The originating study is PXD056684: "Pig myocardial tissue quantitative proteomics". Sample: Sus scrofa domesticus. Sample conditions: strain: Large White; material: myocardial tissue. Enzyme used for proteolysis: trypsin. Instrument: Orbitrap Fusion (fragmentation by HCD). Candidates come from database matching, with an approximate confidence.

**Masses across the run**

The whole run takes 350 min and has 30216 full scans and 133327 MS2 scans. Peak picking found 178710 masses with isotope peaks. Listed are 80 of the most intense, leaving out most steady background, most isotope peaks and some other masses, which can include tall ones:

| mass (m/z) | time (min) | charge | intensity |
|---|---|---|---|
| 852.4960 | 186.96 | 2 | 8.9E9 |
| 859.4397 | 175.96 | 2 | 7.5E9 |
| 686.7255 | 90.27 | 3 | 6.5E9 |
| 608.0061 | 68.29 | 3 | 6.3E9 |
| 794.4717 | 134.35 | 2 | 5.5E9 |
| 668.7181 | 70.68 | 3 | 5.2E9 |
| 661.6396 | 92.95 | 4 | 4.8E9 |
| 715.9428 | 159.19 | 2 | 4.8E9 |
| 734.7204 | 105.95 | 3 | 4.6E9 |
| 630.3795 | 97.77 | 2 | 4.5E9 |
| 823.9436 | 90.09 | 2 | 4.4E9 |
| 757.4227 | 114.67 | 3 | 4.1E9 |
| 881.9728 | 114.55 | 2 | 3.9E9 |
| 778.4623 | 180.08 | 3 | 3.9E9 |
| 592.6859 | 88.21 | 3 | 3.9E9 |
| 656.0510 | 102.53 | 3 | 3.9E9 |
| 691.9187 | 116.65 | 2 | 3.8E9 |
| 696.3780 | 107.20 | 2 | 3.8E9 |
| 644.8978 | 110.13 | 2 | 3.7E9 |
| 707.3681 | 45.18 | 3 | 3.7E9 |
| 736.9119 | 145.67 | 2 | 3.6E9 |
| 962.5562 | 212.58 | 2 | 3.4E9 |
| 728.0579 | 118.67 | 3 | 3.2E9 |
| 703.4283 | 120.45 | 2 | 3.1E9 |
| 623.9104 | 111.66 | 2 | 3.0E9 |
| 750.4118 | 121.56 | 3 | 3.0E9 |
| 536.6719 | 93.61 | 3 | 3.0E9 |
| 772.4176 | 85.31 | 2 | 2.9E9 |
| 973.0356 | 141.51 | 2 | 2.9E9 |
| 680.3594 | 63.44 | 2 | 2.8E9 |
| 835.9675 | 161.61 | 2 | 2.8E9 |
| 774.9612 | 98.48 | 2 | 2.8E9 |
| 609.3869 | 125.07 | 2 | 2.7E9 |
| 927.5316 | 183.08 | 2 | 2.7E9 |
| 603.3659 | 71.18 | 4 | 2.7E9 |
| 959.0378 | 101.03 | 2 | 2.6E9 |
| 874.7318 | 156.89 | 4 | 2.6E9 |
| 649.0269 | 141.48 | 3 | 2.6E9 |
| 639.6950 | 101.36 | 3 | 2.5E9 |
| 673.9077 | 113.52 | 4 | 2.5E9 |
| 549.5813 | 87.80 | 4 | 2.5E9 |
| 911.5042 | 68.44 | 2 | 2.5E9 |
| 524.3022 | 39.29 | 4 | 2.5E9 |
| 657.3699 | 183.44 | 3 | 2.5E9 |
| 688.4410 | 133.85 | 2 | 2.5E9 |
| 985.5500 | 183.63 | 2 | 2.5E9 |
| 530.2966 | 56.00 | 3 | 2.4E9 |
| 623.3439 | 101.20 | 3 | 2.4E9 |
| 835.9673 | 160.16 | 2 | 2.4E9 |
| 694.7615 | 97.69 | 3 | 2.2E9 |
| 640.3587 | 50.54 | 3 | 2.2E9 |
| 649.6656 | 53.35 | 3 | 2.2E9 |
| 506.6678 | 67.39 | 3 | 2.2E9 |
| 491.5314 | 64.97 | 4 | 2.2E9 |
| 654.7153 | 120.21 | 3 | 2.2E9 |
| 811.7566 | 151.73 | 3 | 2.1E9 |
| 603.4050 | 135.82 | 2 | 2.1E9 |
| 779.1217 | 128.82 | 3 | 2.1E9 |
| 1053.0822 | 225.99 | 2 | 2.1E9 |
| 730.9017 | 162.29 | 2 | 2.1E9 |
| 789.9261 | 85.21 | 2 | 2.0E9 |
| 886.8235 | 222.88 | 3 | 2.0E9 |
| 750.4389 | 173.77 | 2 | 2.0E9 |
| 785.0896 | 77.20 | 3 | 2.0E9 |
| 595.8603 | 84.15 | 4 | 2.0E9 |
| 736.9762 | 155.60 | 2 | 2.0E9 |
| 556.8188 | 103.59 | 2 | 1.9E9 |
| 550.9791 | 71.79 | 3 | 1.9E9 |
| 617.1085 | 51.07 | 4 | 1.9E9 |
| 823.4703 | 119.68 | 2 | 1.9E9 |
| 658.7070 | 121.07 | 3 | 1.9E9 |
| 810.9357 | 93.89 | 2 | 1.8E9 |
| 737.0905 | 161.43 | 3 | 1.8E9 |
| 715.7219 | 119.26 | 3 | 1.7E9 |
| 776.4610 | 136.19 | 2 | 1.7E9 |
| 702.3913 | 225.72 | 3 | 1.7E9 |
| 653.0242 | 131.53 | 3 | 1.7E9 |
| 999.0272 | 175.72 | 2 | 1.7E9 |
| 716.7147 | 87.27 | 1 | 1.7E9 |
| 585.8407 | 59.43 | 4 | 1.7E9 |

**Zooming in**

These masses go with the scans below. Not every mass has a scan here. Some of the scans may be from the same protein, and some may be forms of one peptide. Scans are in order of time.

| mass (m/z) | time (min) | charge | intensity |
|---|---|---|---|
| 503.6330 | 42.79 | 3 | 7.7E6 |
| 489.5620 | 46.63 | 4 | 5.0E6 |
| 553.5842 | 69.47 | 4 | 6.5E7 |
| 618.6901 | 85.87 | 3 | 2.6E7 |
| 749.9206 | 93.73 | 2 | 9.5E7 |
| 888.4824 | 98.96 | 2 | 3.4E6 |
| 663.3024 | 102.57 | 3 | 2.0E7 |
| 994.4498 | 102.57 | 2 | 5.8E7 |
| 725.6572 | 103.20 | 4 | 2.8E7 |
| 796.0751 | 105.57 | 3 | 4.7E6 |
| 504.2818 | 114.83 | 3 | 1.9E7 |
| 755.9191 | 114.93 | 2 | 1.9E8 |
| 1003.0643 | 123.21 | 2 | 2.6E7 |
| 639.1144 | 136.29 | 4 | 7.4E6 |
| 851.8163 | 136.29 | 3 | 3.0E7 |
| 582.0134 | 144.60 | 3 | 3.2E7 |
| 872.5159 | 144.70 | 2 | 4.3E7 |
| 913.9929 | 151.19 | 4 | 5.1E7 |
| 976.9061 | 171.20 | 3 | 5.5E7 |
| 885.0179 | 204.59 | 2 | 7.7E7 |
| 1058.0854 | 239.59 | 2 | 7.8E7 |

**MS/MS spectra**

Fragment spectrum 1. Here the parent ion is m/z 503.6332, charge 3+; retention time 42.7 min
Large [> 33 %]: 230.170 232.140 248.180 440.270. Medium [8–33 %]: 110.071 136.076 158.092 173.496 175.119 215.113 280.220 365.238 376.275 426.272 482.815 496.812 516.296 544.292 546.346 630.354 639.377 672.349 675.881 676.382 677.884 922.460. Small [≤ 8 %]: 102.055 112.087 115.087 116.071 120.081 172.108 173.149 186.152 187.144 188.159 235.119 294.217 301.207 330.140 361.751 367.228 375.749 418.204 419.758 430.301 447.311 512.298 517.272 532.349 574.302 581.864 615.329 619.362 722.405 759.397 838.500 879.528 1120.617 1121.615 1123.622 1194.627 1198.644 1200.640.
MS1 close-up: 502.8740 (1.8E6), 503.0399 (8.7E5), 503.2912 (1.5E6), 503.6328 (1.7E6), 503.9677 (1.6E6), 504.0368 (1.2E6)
Sequence: [TMT6plex]-K[TMT6plex]YEIVADGR [high]
Protein: Titin (A0A8D1CN76)
Interpreted peaks: 175.119 -> y1, 232.140 -> y2, 418.204 -> y4, 517.272 -> y5, 630.354 -> y6, 759.397 -> y7, 922.460 -> y8, 294.217 -> b1++, 375.749 -> b2++, 879.528 -> b3, 440.270 -> b3++, 496.812 -> b4++, 546.346 -> b5++, 581.864 -> b6++, 639.377 -> b7++, 158.092 -> y1-NH3, 215.113 -> y2-NH3, 330.140 -> y3-NH3, 102.055 -> imm. E, 112.087 -> imm. R-NH3, 136.076 -> imm. Y, 230.170 -> tag ion

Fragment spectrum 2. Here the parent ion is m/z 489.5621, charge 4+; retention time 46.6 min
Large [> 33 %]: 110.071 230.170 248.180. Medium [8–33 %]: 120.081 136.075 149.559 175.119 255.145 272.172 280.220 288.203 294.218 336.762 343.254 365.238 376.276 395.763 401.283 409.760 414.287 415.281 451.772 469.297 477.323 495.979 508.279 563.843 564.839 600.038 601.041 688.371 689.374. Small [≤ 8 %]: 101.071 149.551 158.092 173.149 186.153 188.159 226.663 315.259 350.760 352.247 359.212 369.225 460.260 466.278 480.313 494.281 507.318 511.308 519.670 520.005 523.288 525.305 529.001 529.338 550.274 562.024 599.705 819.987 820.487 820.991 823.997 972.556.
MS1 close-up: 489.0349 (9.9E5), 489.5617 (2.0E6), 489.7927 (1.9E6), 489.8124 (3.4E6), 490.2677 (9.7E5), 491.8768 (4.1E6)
Sequence: [TMT6plex]-K[TMT6plex]LEPSDK[TMT6plex]VVPR [high]
Protein: Titin (A0A8D1CN76)
Interpreted peaks: 175.119 -> y1, 272.172 -> y2, 414.287 -> y5++, 563.843 -> y8++, 294.218 -> b1++, 350.760 -> b2++, 415.281 -> b3++, 507.318 -> b5++, 564.839 -> b6++, 495.979 -> b7+++, 529.001 -> b8+++, 562.024 -> b9+++, 158.092 -> y1-NH3, 255.145 -> y2-NH3, 230.170 -> tag ion, 529.338 -> b8+++ isotope

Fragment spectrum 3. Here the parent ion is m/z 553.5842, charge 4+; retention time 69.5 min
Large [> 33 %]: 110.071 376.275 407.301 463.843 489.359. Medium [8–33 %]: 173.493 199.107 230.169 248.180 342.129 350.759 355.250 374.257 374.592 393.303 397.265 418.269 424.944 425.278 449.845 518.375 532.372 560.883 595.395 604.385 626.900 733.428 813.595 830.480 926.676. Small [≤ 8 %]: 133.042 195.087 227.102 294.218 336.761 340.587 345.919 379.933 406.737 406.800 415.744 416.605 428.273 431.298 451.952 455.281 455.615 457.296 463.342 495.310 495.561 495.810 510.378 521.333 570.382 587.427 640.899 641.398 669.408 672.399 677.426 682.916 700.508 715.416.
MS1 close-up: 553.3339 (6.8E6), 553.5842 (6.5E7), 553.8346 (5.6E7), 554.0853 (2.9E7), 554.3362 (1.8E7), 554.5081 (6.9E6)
Sequence: [TMT6plex]-K[TMT6plex]LIIHGC[Carbamidomethyl]TPEDIK[TMT6plex] [high]
Protein: Titin (A0A8D1CN76)
Interpreted peaks: 376.275 -> y1, 489.359 -> y2, 604.385 -> y3, 733.428 -> y4, 830.480 -> y5, 415.744 -> y5++, 587.427 -> b1, 294.218 -> b1++, 700.508 -> b2, 350.759 -> b2++, 813.595 -> b3, 407.301 -> b3++, 926.676 -> b4, 463.843 -> b4++, 532.372 -> b5++, 355.250 -> b5+++, 560.883 -> b6++, 374.257 -> b6+++, 640.899 -> b7++, 715.416 -> y4-H2O, 406.737 -> y5-H2O++, 195.087 -> int(HG), 199.107 -> int(TP), 227.102 -> int(PE), 342.129 -> int(PED), 110.071 -> imm. H, 133.042 -> imm. C(cam), 230.169 -> tag ion, 374.592 -> b6+++ isotope, 641.398 -> b7++ isotope

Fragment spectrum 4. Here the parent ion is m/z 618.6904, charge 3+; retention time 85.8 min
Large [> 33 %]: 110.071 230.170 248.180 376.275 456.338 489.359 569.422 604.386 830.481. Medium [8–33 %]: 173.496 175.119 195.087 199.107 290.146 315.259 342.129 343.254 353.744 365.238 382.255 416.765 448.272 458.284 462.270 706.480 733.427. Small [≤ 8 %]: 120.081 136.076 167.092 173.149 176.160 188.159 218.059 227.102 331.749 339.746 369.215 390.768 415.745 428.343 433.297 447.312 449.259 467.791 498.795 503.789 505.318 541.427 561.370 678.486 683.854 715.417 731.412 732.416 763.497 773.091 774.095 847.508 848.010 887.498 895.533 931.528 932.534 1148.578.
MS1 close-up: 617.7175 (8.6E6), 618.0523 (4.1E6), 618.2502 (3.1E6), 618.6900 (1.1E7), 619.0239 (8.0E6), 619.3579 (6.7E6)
Relative to scan 3, this peptide measures about 357.26 Da lighter. The peaks in common include scan 3's y1, y2, y3, y4, y5 and y5++. Moved by the same mass, divided by the ion's charge: scan 3's b2 to 343.254 (b1 here), b3 to 456.338 (b2 here), b4 to 569.422 (b3 here), b5++ to 353.744 (b4++ here), b6++ to 382.255 (b5++ here).
Sequence: [TMT6plex]-LIIHGC[Carbamidomethyl]TPEDIK[TMT6plex] [high]
Protein: Titin (A0A8D1CN76)
Interpreted peaks: 376.275 -> y1, 489.359 -> y2, 604.386 -> y3, 733.427 -> y4, 830.481 -> y5, 415.745 -> y5++, 931.528 -> y6, 1148.578 -> y8, 343.254 -> b1, 456.338 -> b2, 569.422 -> b3, 706.480 -> b4, 353.744 -> b4++, 763.497 -> b5, 382.255 -> b5++, 462.270 -> b6++, 715.417 -> y4-H2O, 503.789 -> b7-H2O++, 315.259 -> a1, 428.343 -> a2, 541.427 -> a3, 678.486 -> a4, 167.092 -> int(HG-CO), 195.087 -> int(HG), 199.107 -> int(TP), 218.059 -> int(GC[Carbamidomethyl]), 227.102 -> int(PE), 342.129 -> int(PED), 110.071 -> imm. H, 230.170 -> tag ion, 932.534 -> y6 isotope

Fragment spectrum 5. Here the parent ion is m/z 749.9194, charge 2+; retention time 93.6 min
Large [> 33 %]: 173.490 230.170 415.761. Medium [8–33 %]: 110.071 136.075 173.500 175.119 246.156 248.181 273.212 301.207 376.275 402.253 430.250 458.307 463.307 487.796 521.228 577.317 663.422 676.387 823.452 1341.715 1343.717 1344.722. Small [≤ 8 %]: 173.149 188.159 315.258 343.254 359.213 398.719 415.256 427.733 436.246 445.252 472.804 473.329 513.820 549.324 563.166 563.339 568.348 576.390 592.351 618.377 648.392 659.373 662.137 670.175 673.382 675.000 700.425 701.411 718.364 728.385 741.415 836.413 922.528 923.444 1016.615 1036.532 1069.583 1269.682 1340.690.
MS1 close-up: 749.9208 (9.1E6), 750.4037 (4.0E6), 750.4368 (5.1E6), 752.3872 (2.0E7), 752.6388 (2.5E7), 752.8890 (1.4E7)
Sequence: [TMT6plex]-AEFVC[Carbamidomethyl]SISK[TMT6plex] [high]
Protein: Titin (A0A8D1CN76)
Interpreted peaks: 376.275 -> y1, 463.307 -> y2, 576.390 -> y3, 663.422 -> y4, 823.452 -> y5, 922.528 -> y6, 1069.583 -> y7, 301.207 -> b1, 430.250 -> b2, 577.317 -> b3, 676.387 -> b4, 836.413 -> b5, 923.444 -> b6, 1036.532 -> b7, 273.212 -> a1, 402.253 -> a2, 549.324 -> a3, 648.392 -> a4, 230.170 -> tag ion

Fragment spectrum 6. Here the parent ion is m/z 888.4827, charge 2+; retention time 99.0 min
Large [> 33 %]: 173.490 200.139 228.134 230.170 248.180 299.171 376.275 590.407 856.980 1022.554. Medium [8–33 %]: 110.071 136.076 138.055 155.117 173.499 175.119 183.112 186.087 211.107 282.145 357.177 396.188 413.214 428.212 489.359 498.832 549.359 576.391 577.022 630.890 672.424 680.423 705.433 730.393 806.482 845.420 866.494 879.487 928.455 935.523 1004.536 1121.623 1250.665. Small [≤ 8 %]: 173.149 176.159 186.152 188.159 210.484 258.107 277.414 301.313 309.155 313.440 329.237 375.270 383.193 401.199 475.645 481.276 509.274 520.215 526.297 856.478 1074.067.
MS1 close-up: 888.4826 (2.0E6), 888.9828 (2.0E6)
Sequence: NLANIEVSETDTIK[TMT6plex] [high]
Protein: Titin (A0A8D1CN76)
Interpreted peaks: 376.275 -> y1, 489.359 -> y2, 590.407 -> y3, 705.433 -> y4, 806.482 -> y5, 935.523 -> y6, 1022.554 -> y7, 1121.623 -> y8, 1250.665 -> y9, 228.134 -> b2, 299.171 -> b3, 413.214 -> b4, 526.297 -> b5, 1004.536 -> y7-H2O, 730.393 -> y11-H2O++, 211.107 -> b2-NH3, 282.145 -> b3-NH3, 396.188 -> b4-NH3, 509.274 -> b5-NH3, 200.139 -> a2, 186.087 -> int(AN), 357.177 -> int(NIE), 428.212 -> int(ANIE), 230.170 -> tag ion

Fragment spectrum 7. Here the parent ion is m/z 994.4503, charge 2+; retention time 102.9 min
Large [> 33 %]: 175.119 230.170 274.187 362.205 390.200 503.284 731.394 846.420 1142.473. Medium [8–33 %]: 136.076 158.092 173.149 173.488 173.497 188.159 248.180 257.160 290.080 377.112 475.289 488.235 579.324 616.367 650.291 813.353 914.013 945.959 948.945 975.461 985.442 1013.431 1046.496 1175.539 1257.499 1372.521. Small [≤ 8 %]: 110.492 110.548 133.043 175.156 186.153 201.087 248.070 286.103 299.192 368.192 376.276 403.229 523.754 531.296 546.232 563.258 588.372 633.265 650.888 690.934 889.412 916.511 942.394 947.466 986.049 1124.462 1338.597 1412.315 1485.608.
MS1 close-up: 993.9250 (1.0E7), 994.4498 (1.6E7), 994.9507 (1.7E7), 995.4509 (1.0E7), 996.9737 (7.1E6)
Sequence: [TMT6plex]-C[Carbamidomethyl]LLDDEAEYSC[Carbamidomethyl]EVR [high]
Protein: Titin (A0A8D1CN76)
Interpreted peaks: 175.119 -> y1, 274.187 -> y2, 403.229 -> y3, 563.258 -> y4, 650.291 -> y5, 813.353 -> y6, 942.394 -> y7, 1013.431 -> y8, 1142.473 -> y9, 1257.499 -> y10, 1372.521 -> y11, 1485.608 -> y12, 390.200 -> b1, 503.284 -> b2, 616.367 -> b3, 731.394 -> b4, 846.420 -> b5, 975.461 -> b6, 1046.496 -> b7, 1175.539 -> b8, 1338.597 -> b9, 158.092 -> y1-NH3, 257.160 -> y2-NH3, 546.232 -> y4-NH3, 633.265 -> y5-NH3, 1124.462 -> y9-H2O, 362.205 -> a1, 475.289 -> a2, 588.372 -> a3, 947.466 -> a6, 985.442 -> parent-H2O++, 201.087 -> int(EA), 248.070 -> int(SC[Carbamidomethyl]), 290.080 -> int(C[Carbamidomethyl]E), 377.112 -> int(SC[Carbamidomethyl]E), 133.043 -> imm. C(cam), 136.076 -> imm. Y, 230.170 -> tag ion

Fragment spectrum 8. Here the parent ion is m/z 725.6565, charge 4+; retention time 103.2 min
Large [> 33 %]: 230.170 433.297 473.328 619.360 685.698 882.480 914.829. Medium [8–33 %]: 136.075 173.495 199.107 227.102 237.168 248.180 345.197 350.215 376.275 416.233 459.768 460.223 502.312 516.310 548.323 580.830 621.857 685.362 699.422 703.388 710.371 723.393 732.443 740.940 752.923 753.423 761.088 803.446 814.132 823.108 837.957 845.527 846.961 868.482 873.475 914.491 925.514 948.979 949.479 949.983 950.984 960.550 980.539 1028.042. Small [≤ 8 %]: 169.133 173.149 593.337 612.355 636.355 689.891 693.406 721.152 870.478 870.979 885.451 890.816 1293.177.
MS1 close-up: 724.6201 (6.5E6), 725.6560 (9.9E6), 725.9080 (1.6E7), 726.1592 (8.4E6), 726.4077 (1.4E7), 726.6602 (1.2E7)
Sequence: [TMT6plex]-DDK[TMT6plex]TLESGDK[TMT6plex]YDIIADGK[TMT6plex] [high]
Protein: Titin (A0A8D1CN76)
Interpreted peaks: 376.275 -> y1, 433.297 -> y2, 548.323 -> y3, 619.360 -> y4, 732.443 -> y5, 845.527 -> y6, 960.550 -> y7, 740.940 -> y9++, 870.478 -> y12++, 814.132 -> y16+++, 345.197 -> b1, 460.223 -> b2, 459.768 -> b4++, 516.310 -> b5++, 580.830 -> b6++, 710.371 -> b9++, 1028.042 -> b12++, 685.698 -> b12+++, 723.393 -> b13+++, 761.088 -> b14+++, 823.108 -> b16+++, 721.152 -> parent-H2O++++, 636.355 -> int(DK[TMT6plex]Y), 136.075 -> imm. Y, 230.170 -> tag ion, 870.979 -> y12++ isotope

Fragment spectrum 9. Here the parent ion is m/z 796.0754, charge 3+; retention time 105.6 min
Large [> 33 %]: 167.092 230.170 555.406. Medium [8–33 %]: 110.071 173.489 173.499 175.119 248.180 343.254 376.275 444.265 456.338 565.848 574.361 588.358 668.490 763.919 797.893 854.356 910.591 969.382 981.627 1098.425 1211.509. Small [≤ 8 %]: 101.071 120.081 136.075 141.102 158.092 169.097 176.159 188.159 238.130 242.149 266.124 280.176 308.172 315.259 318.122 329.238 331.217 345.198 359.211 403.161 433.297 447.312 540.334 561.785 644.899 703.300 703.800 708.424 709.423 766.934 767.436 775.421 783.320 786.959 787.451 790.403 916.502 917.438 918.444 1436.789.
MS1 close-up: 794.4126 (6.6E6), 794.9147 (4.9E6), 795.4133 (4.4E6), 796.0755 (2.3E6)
Sequence: [TMT6plex]-ILVIQNAH[Carbamidomethyl]LEDAGNYNC[Carbamidomethyl]R [fairly high]
Protein: Titin (A0A8D1CN76)
Interpreted peaks: 175.119 -> y1, 783.320 -> y6, 854.356 -> y7, 969.382 -> y8, 1098.425 -> y9, 1211.509 -> y10, 703.300 -> y11++, 343.254 -> b1, 456.338 -> b2, 555.406 -> b3, 668.490 -> b4, 910.591 -> b6, 981.627 -> b7, 588.358 -> b8++, 644.899 -> b9++, 709.423 -> b10++, 766.934 -> b11++, 158.092 -> y1-NH3, 318.122 -> y2-NH3, 315.259 -> a1, 790.403 -> parent-NH3+++, 238.130 -> int(AH[Carbamidomethyl]-CO), 242.149 -> int(IQ), 266.124 -> int(AH[Carbamidomethyl]), 280.176 -> int(H[Carbamidomethyl]L-CO), 308.172 -> int(H[Carbamidomethyl]L), 101.071 -> imm. Q, 110.071 -> imm. H, 136.075 -> imm. Y, 230.170 -> tag ion, 703.800 -> y11++ isotope, 767.436 -> b11++ isotope

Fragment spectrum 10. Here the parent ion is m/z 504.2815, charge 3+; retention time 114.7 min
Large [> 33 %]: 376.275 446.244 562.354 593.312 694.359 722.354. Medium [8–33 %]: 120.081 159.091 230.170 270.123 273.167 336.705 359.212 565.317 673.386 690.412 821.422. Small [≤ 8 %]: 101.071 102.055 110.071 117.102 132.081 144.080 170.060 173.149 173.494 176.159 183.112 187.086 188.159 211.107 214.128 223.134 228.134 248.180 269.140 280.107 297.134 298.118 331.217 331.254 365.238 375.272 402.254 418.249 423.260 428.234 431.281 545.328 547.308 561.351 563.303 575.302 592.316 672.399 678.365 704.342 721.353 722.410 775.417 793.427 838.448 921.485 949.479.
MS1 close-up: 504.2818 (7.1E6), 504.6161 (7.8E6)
Sequence: [TMT6plex]-ESFEVQWK[TMT6plex] [high]
Protein: Titin (A0A8D1CN76)
Interpreted peaks: 376.275 -> y1, 562.354 -> y2, 690.412 -> y3, 359.212 -> b1, 446.244 -> b2, 593.312 -> b3, 722.354 -> b4, 821.422 -> b5, 949.479 -> b6, 545.328 -> y2-NH3, 273.167 -> y2-NH3++, 672.399 -> y3-H2O, 673.386 -> y3-NH3, 428.234 -> b2-H2O, 575.302 -> b3-H2O, 704.342 -> b4-H2O, 331.217 -> a1, 418.249 -> a2, 565.317 -> a3, 694.359 -> a4, 793.427 -> a5, 921.485 -> a6, 228.134 -> int(VQ), 101.071 -> imm. Q, 102.055 -> imm. E, 120.081 -> imm. F, 159.091 -> imm. W, 230.170 -> tag ion

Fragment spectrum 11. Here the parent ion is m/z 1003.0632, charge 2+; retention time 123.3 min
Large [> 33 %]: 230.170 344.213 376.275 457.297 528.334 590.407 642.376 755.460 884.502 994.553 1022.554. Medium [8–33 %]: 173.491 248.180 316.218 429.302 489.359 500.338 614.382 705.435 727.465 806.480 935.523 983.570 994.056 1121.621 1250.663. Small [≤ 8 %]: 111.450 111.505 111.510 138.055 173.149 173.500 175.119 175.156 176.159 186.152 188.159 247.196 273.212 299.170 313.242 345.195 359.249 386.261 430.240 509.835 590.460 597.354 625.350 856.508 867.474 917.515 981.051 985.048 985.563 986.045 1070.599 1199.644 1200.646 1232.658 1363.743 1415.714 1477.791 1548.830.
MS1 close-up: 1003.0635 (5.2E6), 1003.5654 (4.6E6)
Relative to scan 6, this peptide measures about 229.16 Da heavier. The peaks in common include scan 6's y2, y3, y4, y5, y6, y7, y8 and y9. Moved by the same mass: scan 6's b2 to 457.297, b3 to 528.334, b4 to 642.376, b5 to 755.460.
Sequence: [TMT6plex]-NLANIEVSETDTIK[TMT6plex] [high]
Protein: Titin (A0A8D1CN76)
Interpreted peaks: 376.275 -> y1, 489.359 -> y2, 590.407 -> y3, 705.435 -> y4, 806.480 -> y5, 935.523 -> y6, 1022.554 -> y7, 1121.621 -> y8, 1250.663 -> y9, 1363.743 -> y10, 1477.791 -> y11, 1548.830 -> y12, 344.213 -> b1, 457.297 -> b2, 528.334 -> b3, 642.376 -> b4, 755.460 -> b5, 884.502 -> b6, 983.570 -> b7, 1070.599 -> b8, 1199.644 -> b9, 1415.714 -> b11, 359.249 -> y1-NH3, 917.515 -> y6-H2O, 1232.658 -> y9-H2O, 625.350 -> b4-NH3, 867.474 -> b6-NH3, 316.218 -> a1, 429.302 -> a2, 500.338 -> a3, 614.382 -> a4, 727.465 -> a5, 856.508 -> a6, 994.056 -> parent-H2O++, 994.553 -> parent-NH3++, 299.170 -> int(LAN), 230.170 -> tag ion, 1200.646 -> b9 isotope

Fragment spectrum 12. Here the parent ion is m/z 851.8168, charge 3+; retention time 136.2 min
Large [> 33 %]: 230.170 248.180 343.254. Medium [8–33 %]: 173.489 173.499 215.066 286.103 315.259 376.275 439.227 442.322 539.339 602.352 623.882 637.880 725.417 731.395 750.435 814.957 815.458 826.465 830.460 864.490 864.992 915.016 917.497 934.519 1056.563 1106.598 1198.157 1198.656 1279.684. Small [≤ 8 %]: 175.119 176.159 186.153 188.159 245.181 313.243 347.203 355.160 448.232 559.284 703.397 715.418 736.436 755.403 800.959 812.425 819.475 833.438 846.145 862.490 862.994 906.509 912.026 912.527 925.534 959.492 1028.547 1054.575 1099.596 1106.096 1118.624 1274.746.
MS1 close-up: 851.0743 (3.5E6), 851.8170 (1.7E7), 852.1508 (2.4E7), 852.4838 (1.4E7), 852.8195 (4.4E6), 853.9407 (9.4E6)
Sequence: [TMT6plex]-LVC[Carbamidomethyl]EVSK[TMT6plex]PGAEVTWYK[TMT6plex] [high]
Protein: Titin (A0A8D1CN76)
Interpreted peaks: 376.275 -> y1, 539.339 -> y2, 725.417 -> y3, 826.465 -> y4, 925.534 -> y5, 1054.575 -> y6, 1279.684 -> y9, 862.490 -> y11++, 912.026 -> y12++, 1056.563 -> y14++, 1106.096 -> y15++, 343.254 -> b1, 442.322 -> b2, 602.352 -> b3, 731.395 -> b4, 830.460 -> b5, 917.497 -> b6, 1274.746 -> b7, 637.880 -> b7++, 750.435 -> b10++, 814.957 -> b11++, 864.490 -> b12++, 915.016 -> b13++, 906.509 -> b13-NH3++, 315.259 -> a1, 703.397 -> a4, 846.145 -> parent-NH3+++, 355.160 -> int(PGAE), 230.170 -> tag ion, 815.458 -> b11++ isotope, 862.994 -> y11++ isotope, 864.992 -> b12++ isotope, 912.527 -> y12++ isotope, 1106.598 -> y15++ isotope

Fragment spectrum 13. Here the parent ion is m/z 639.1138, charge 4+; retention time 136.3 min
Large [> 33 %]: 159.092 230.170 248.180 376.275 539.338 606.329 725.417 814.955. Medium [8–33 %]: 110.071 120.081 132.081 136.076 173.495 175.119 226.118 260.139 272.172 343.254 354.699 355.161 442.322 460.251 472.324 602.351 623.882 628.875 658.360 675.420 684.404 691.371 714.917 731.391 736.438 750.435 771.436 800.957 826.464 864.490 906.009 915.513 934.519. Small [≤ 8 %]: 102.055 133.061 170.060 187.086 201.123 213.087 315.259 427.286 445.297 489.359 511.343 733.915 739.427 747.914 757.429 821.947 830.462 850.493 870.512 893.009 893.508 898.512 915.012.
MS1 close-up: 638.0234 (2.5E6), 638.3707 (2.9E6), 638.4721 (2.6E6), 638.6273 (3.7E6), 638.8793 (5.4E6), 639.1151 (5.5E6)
The same neutral mass as scan 12, in a different charge state and at about the same time. The peaks in common include that scan's b10++, b11++, b12++, b13++, y1, y2, y3 and y4.
Sequence: [TMT6plex]-LVC[Carbamidomethyl]EVSK[TMT6plex]PGAEVTWYK[TMT6plex] [high]
Protein: Titin (A0A8D1CN76)
Interpreted peaks: 376.275 -> y1, 539.338 -> y2, 725.417 -> y3, 826.464 -> y4, 343.254 -> b1, 442.322 -> b2, 602.351 -> b3, 731.391 -> b4, 830.462 -> b5, 714.917 -> b9++, 750.435 -> b10++, 814.955 -> b11++, 864.490 -> b12++, 915.012 -> b13++, 354.699 -> y3-NH3++, 628.875 -> b7-H2O++, 906.009 -> b13-H2O++, 315.259 -> a1, 201.123 -> int(VT), 226.118 -> int(PGA), 355.161 -> int(PGAE), 427.286 -> int(SK[TMT6plex]-H2O), 445.297 -> int(SK[TMT6plex]), 102.055 -> imm. E, 136.076 -> imm. Y, 159.092 -> imm. W, 230.170 -> tag ion, 915.513 -> b13++ isotope

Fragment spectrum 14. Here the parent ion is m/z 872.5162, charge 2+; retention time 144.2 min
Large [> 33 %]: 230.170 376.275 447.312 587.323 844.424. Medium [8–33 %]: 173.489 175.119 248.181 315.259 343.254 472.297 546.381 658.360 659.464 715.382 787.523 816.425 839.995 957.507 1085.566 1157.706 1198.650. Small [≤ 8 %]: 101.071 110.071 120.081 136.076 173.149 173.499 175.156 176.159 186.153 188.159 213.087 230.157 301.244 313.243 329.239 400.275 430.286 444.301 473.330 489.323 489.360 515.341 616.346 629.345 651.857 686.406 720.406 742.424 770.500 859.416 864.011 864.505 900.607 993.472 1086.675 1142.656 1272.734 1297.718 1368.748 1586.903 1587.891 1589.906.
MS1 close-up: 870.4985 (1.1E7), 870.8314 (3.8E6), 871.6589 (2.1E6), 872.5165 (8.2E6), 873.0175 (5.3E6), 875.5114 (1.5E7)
Sequence: [TMT6plex]-LEDAGEIQLVAK[TMT6plex] [high]
Protein: Titin (A0A8D1CN76)
Interpreted peaks: 376.275 -> y1, 447.312 -> y2, 546.381 -> y3, 659.464 -> y4, 787.523 -> y5, 900.607 -> y6, 1086.675 -> y8, 1157.706 -> y9, 1272.734 -> y10, 343.254 -> b1, 472.297 -> b2, 587.323 -> b3, 658.360 -> b4, 715.382 -> b5, 844.424 -> b6, 957.507 -> b7, 1085.566 -> b8, 1198.650 -> b9, 1297.718 -> b10, 1368.748 -> b11, 430.286 -> y2-NH3, 770.500 -> y5-NH3, 315.259 -> a1, 444.301 -> a2, 816.425 -> a6, 101.071 -> imm. Q, 230.170 -> tag ion

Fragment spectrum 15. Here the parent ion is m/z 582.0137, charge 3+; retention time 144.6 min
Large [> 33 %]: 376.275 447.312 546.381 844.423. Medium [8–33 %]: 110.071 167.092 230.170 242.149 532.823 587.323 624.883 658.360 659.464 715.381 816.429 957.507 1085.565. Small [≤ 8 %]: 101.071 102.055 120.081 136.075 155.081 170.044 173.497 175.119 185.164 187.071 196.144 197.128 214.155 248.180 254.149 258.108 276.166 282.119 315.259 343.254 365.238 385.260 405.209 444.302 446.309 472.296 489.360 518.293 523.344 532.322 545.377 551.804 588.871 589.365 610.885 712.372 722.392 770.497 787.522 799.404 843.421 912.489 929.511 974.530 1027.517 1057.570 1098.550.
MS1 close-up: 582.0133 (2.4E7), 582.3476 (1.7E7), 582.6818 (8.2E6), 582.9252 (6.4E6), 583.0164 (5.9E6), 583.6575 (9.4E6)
The same neutral mass as scan 14, in a different charge state and at about the same time. Recurring here: that scan's b6, b7, b8, y1, y2, y3, y4 and y5.
Sequence: [TMT6plex]-LEDAGEIQLVAK[TMT6plex] [high]
Protein: Titin (A0A8D1CN76)
Interpreted peaks: 376.275 -> y1, 447.312 -> y2, 546.381 -> y3, 659.464 -> y4, 787.522 -> y5, 343.254 -> b1, 472.296 -> b2, 587.323 -> b3, 658.360 -> b4, 715.381 -> b5, 844.423 -> b6, 957.507 -> b7, 1085.565 -> b8, 770.497 -> y5-NH3, 315.259 -> a1, 444.302 -> a2, 816.429 -> a6, 929.511 -> a7, 1057.570 -> a8, 187.071 -> int(DA), 214.155 -> int(IQ-CO), 242.149 -> int(IQ), 258.108 -> int(AGE), 101.071 -> imm. Q, 102.055 -> imm. E, 230.170 -> tag ion

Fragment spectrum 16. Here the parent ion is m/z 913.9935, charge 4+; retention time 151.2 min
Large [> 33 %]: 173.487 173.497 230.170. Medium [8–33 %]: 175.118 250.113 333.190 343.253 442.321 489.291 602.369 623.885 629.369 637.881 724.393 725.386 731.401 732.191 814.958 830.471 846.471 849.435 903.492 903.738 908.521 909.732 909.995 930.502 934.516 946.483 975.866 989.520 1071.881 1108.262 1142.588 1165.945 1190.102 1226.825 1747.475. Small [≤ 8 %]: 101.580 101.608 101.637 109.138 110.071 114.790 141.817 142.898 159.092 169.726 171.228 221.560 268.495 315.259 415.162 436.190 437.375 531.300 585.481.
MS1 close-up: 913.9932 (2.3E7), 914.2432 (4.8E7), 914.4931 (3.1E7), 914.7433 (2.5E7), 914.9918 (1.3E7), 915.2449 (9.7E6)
Against scan 12, this peptide measures about 1099.52 Da heavier. The peaks in common include scan 12's b1, b2, b4, b5, b7++ and b11++.
Sequence: [TMT6plex]-LVC[Carbamidomethyl]EVSK[TMT6plex]PGAEVTWYK[TMT6plex]GDEEIIETGR [fairly high]
Protein: Titin (A0A8D1CN76)
Interpreted peaks: 175.118 -> y1, 333.190 -> y3, 946.483 -> y8, 1190.102 -> y19++, 343.253 -> b1, 442.321 -> b2, 731.401 -> b4, 830.471 -> b5, 637.881 -> b7++, 814.958 -> b11++, 629.369 -> b7-NH3++, 315.259 -> a1, 909.732 -> parent-NH3++++, 159.092 -> imm. W, 230.170 -> tag ion

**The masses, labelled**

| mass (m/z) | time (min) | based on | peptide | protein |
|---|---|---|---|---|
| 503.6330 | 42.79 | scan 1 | [TMT6plex]-K[TMT6plex]YEIVADGR | Titin (A0A8D1CN76) |
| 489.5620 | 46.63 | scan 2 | [TMT6plex]-K[TMT6plex]LEPSDK[TMT6plex]VVPR | Titin (A0A8D1CN76) |
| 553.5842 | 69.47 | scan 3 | [TMT6plex]-K[TMT6plex]LIIHGC[Carbamidomethyl]TPEDIK[TMT6plex] | Titin (A0A8D1CN76) |
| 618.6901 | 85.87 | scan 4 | [TMT6plex]-LIIHGC[Carbamidomethyl]TPEDIK[TMT6plex] | Titin (A0A8D1CN76) |
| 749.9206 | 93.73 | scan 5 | [TMT6plex]-AEFVC[Carbamidomethyl]SISK[TMT6plex] | Titin (A0A8D1CN76) |
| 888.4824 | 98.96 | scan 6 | NLANIEVSETDTIK[TMT6plex] | Titin (A0A8D1CN76) |
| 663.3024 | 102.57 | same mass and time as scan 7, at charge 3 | [TMT6plex]-C[Carbamidomethyl]LLDDEAEYSC[Carbamidomethyl]EVR | Titin (A0A8D1CN76) |
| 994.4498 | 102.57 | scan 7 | [TMT6plex]-C[Carbamidomethyl]LLDDEAEYSC[Carbamidomethyl]EVR | Titin (A0A8D1CN76) |
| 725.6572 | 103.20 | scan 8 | [TMT6plex]-DDK[TMT6plex]TLESGDK[TMT6plex]YDIIADGK[TMT6plex] | Titin (A0A8D1CN76) |
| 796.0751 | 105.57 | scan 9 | [TMT6plex]-ILVIQNAH[Carbamidomethyl]LEDAGNYNC[Carbamidomethyl]R | Titin (A0A8D1CN76) |
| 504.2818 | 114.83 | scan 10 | [TMT6plex]-ESFEVQWK[TMT6plex] | Titin (A0A8D1CN76) |
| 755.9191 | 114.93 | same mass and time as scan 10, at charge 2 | [TMT6plex]-ESFEVQWK[TMT6plex] | Titin (A0A8D1CN76) |
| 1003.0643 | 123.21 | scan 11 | [TMT6plex]-NLANIEVSETDTIK[TMT6plex] | Titin (A0A8D1CN76) |
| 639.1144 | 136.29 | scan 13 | [TMT6plex]-LVC[Carbamidomethyl]EVSK[TMT6plex]PGAEVTWYK[TMT6plex] | Titin (A0A8D1CN76) |
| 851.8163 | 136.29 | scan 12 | [TMT6plex]-LVC[Carbamidomethyl]EVSK[TMT6plex]PGAEVTWYK[TMT6plex] | Titin (A0A8D1CN76) |
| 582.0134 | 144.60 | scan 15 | [TMT6plex]-LEDAGEIQLVAK[TMT6plex] | Titin (A0A8D1CN76) |
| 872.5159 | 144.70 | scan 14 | [TMT6plex]-LEDAGEIQLVAK[TMT6plex] | Titin (A0A8D1CN76) |
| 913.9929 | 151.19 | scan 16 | [TMT6plex]-LVC[Carbamidomethyl]EVSK[TMT6plex]PGAEVTWYK[TMT6plex]GDEEIIETGR | Titin (A0A8D1CN76) |
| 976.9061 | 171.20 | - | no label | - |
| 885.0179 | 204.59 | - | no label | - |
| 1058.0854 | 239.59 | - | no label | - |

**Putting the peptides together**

- Scans 1, 2, 3, 4, 5, 6, 7, 8, 9, 10, 11, 12, 13, 14, 15 and 16: 13 peptides of Titin (A0A8D1CN76). These scans cover residues 5831-5841, 5856-5867, 5926-5934, 5937-5949, 6032-6045, 6065-6104, 6115-6132, 6166-6182 and 6184-6201 of its 27023 residues.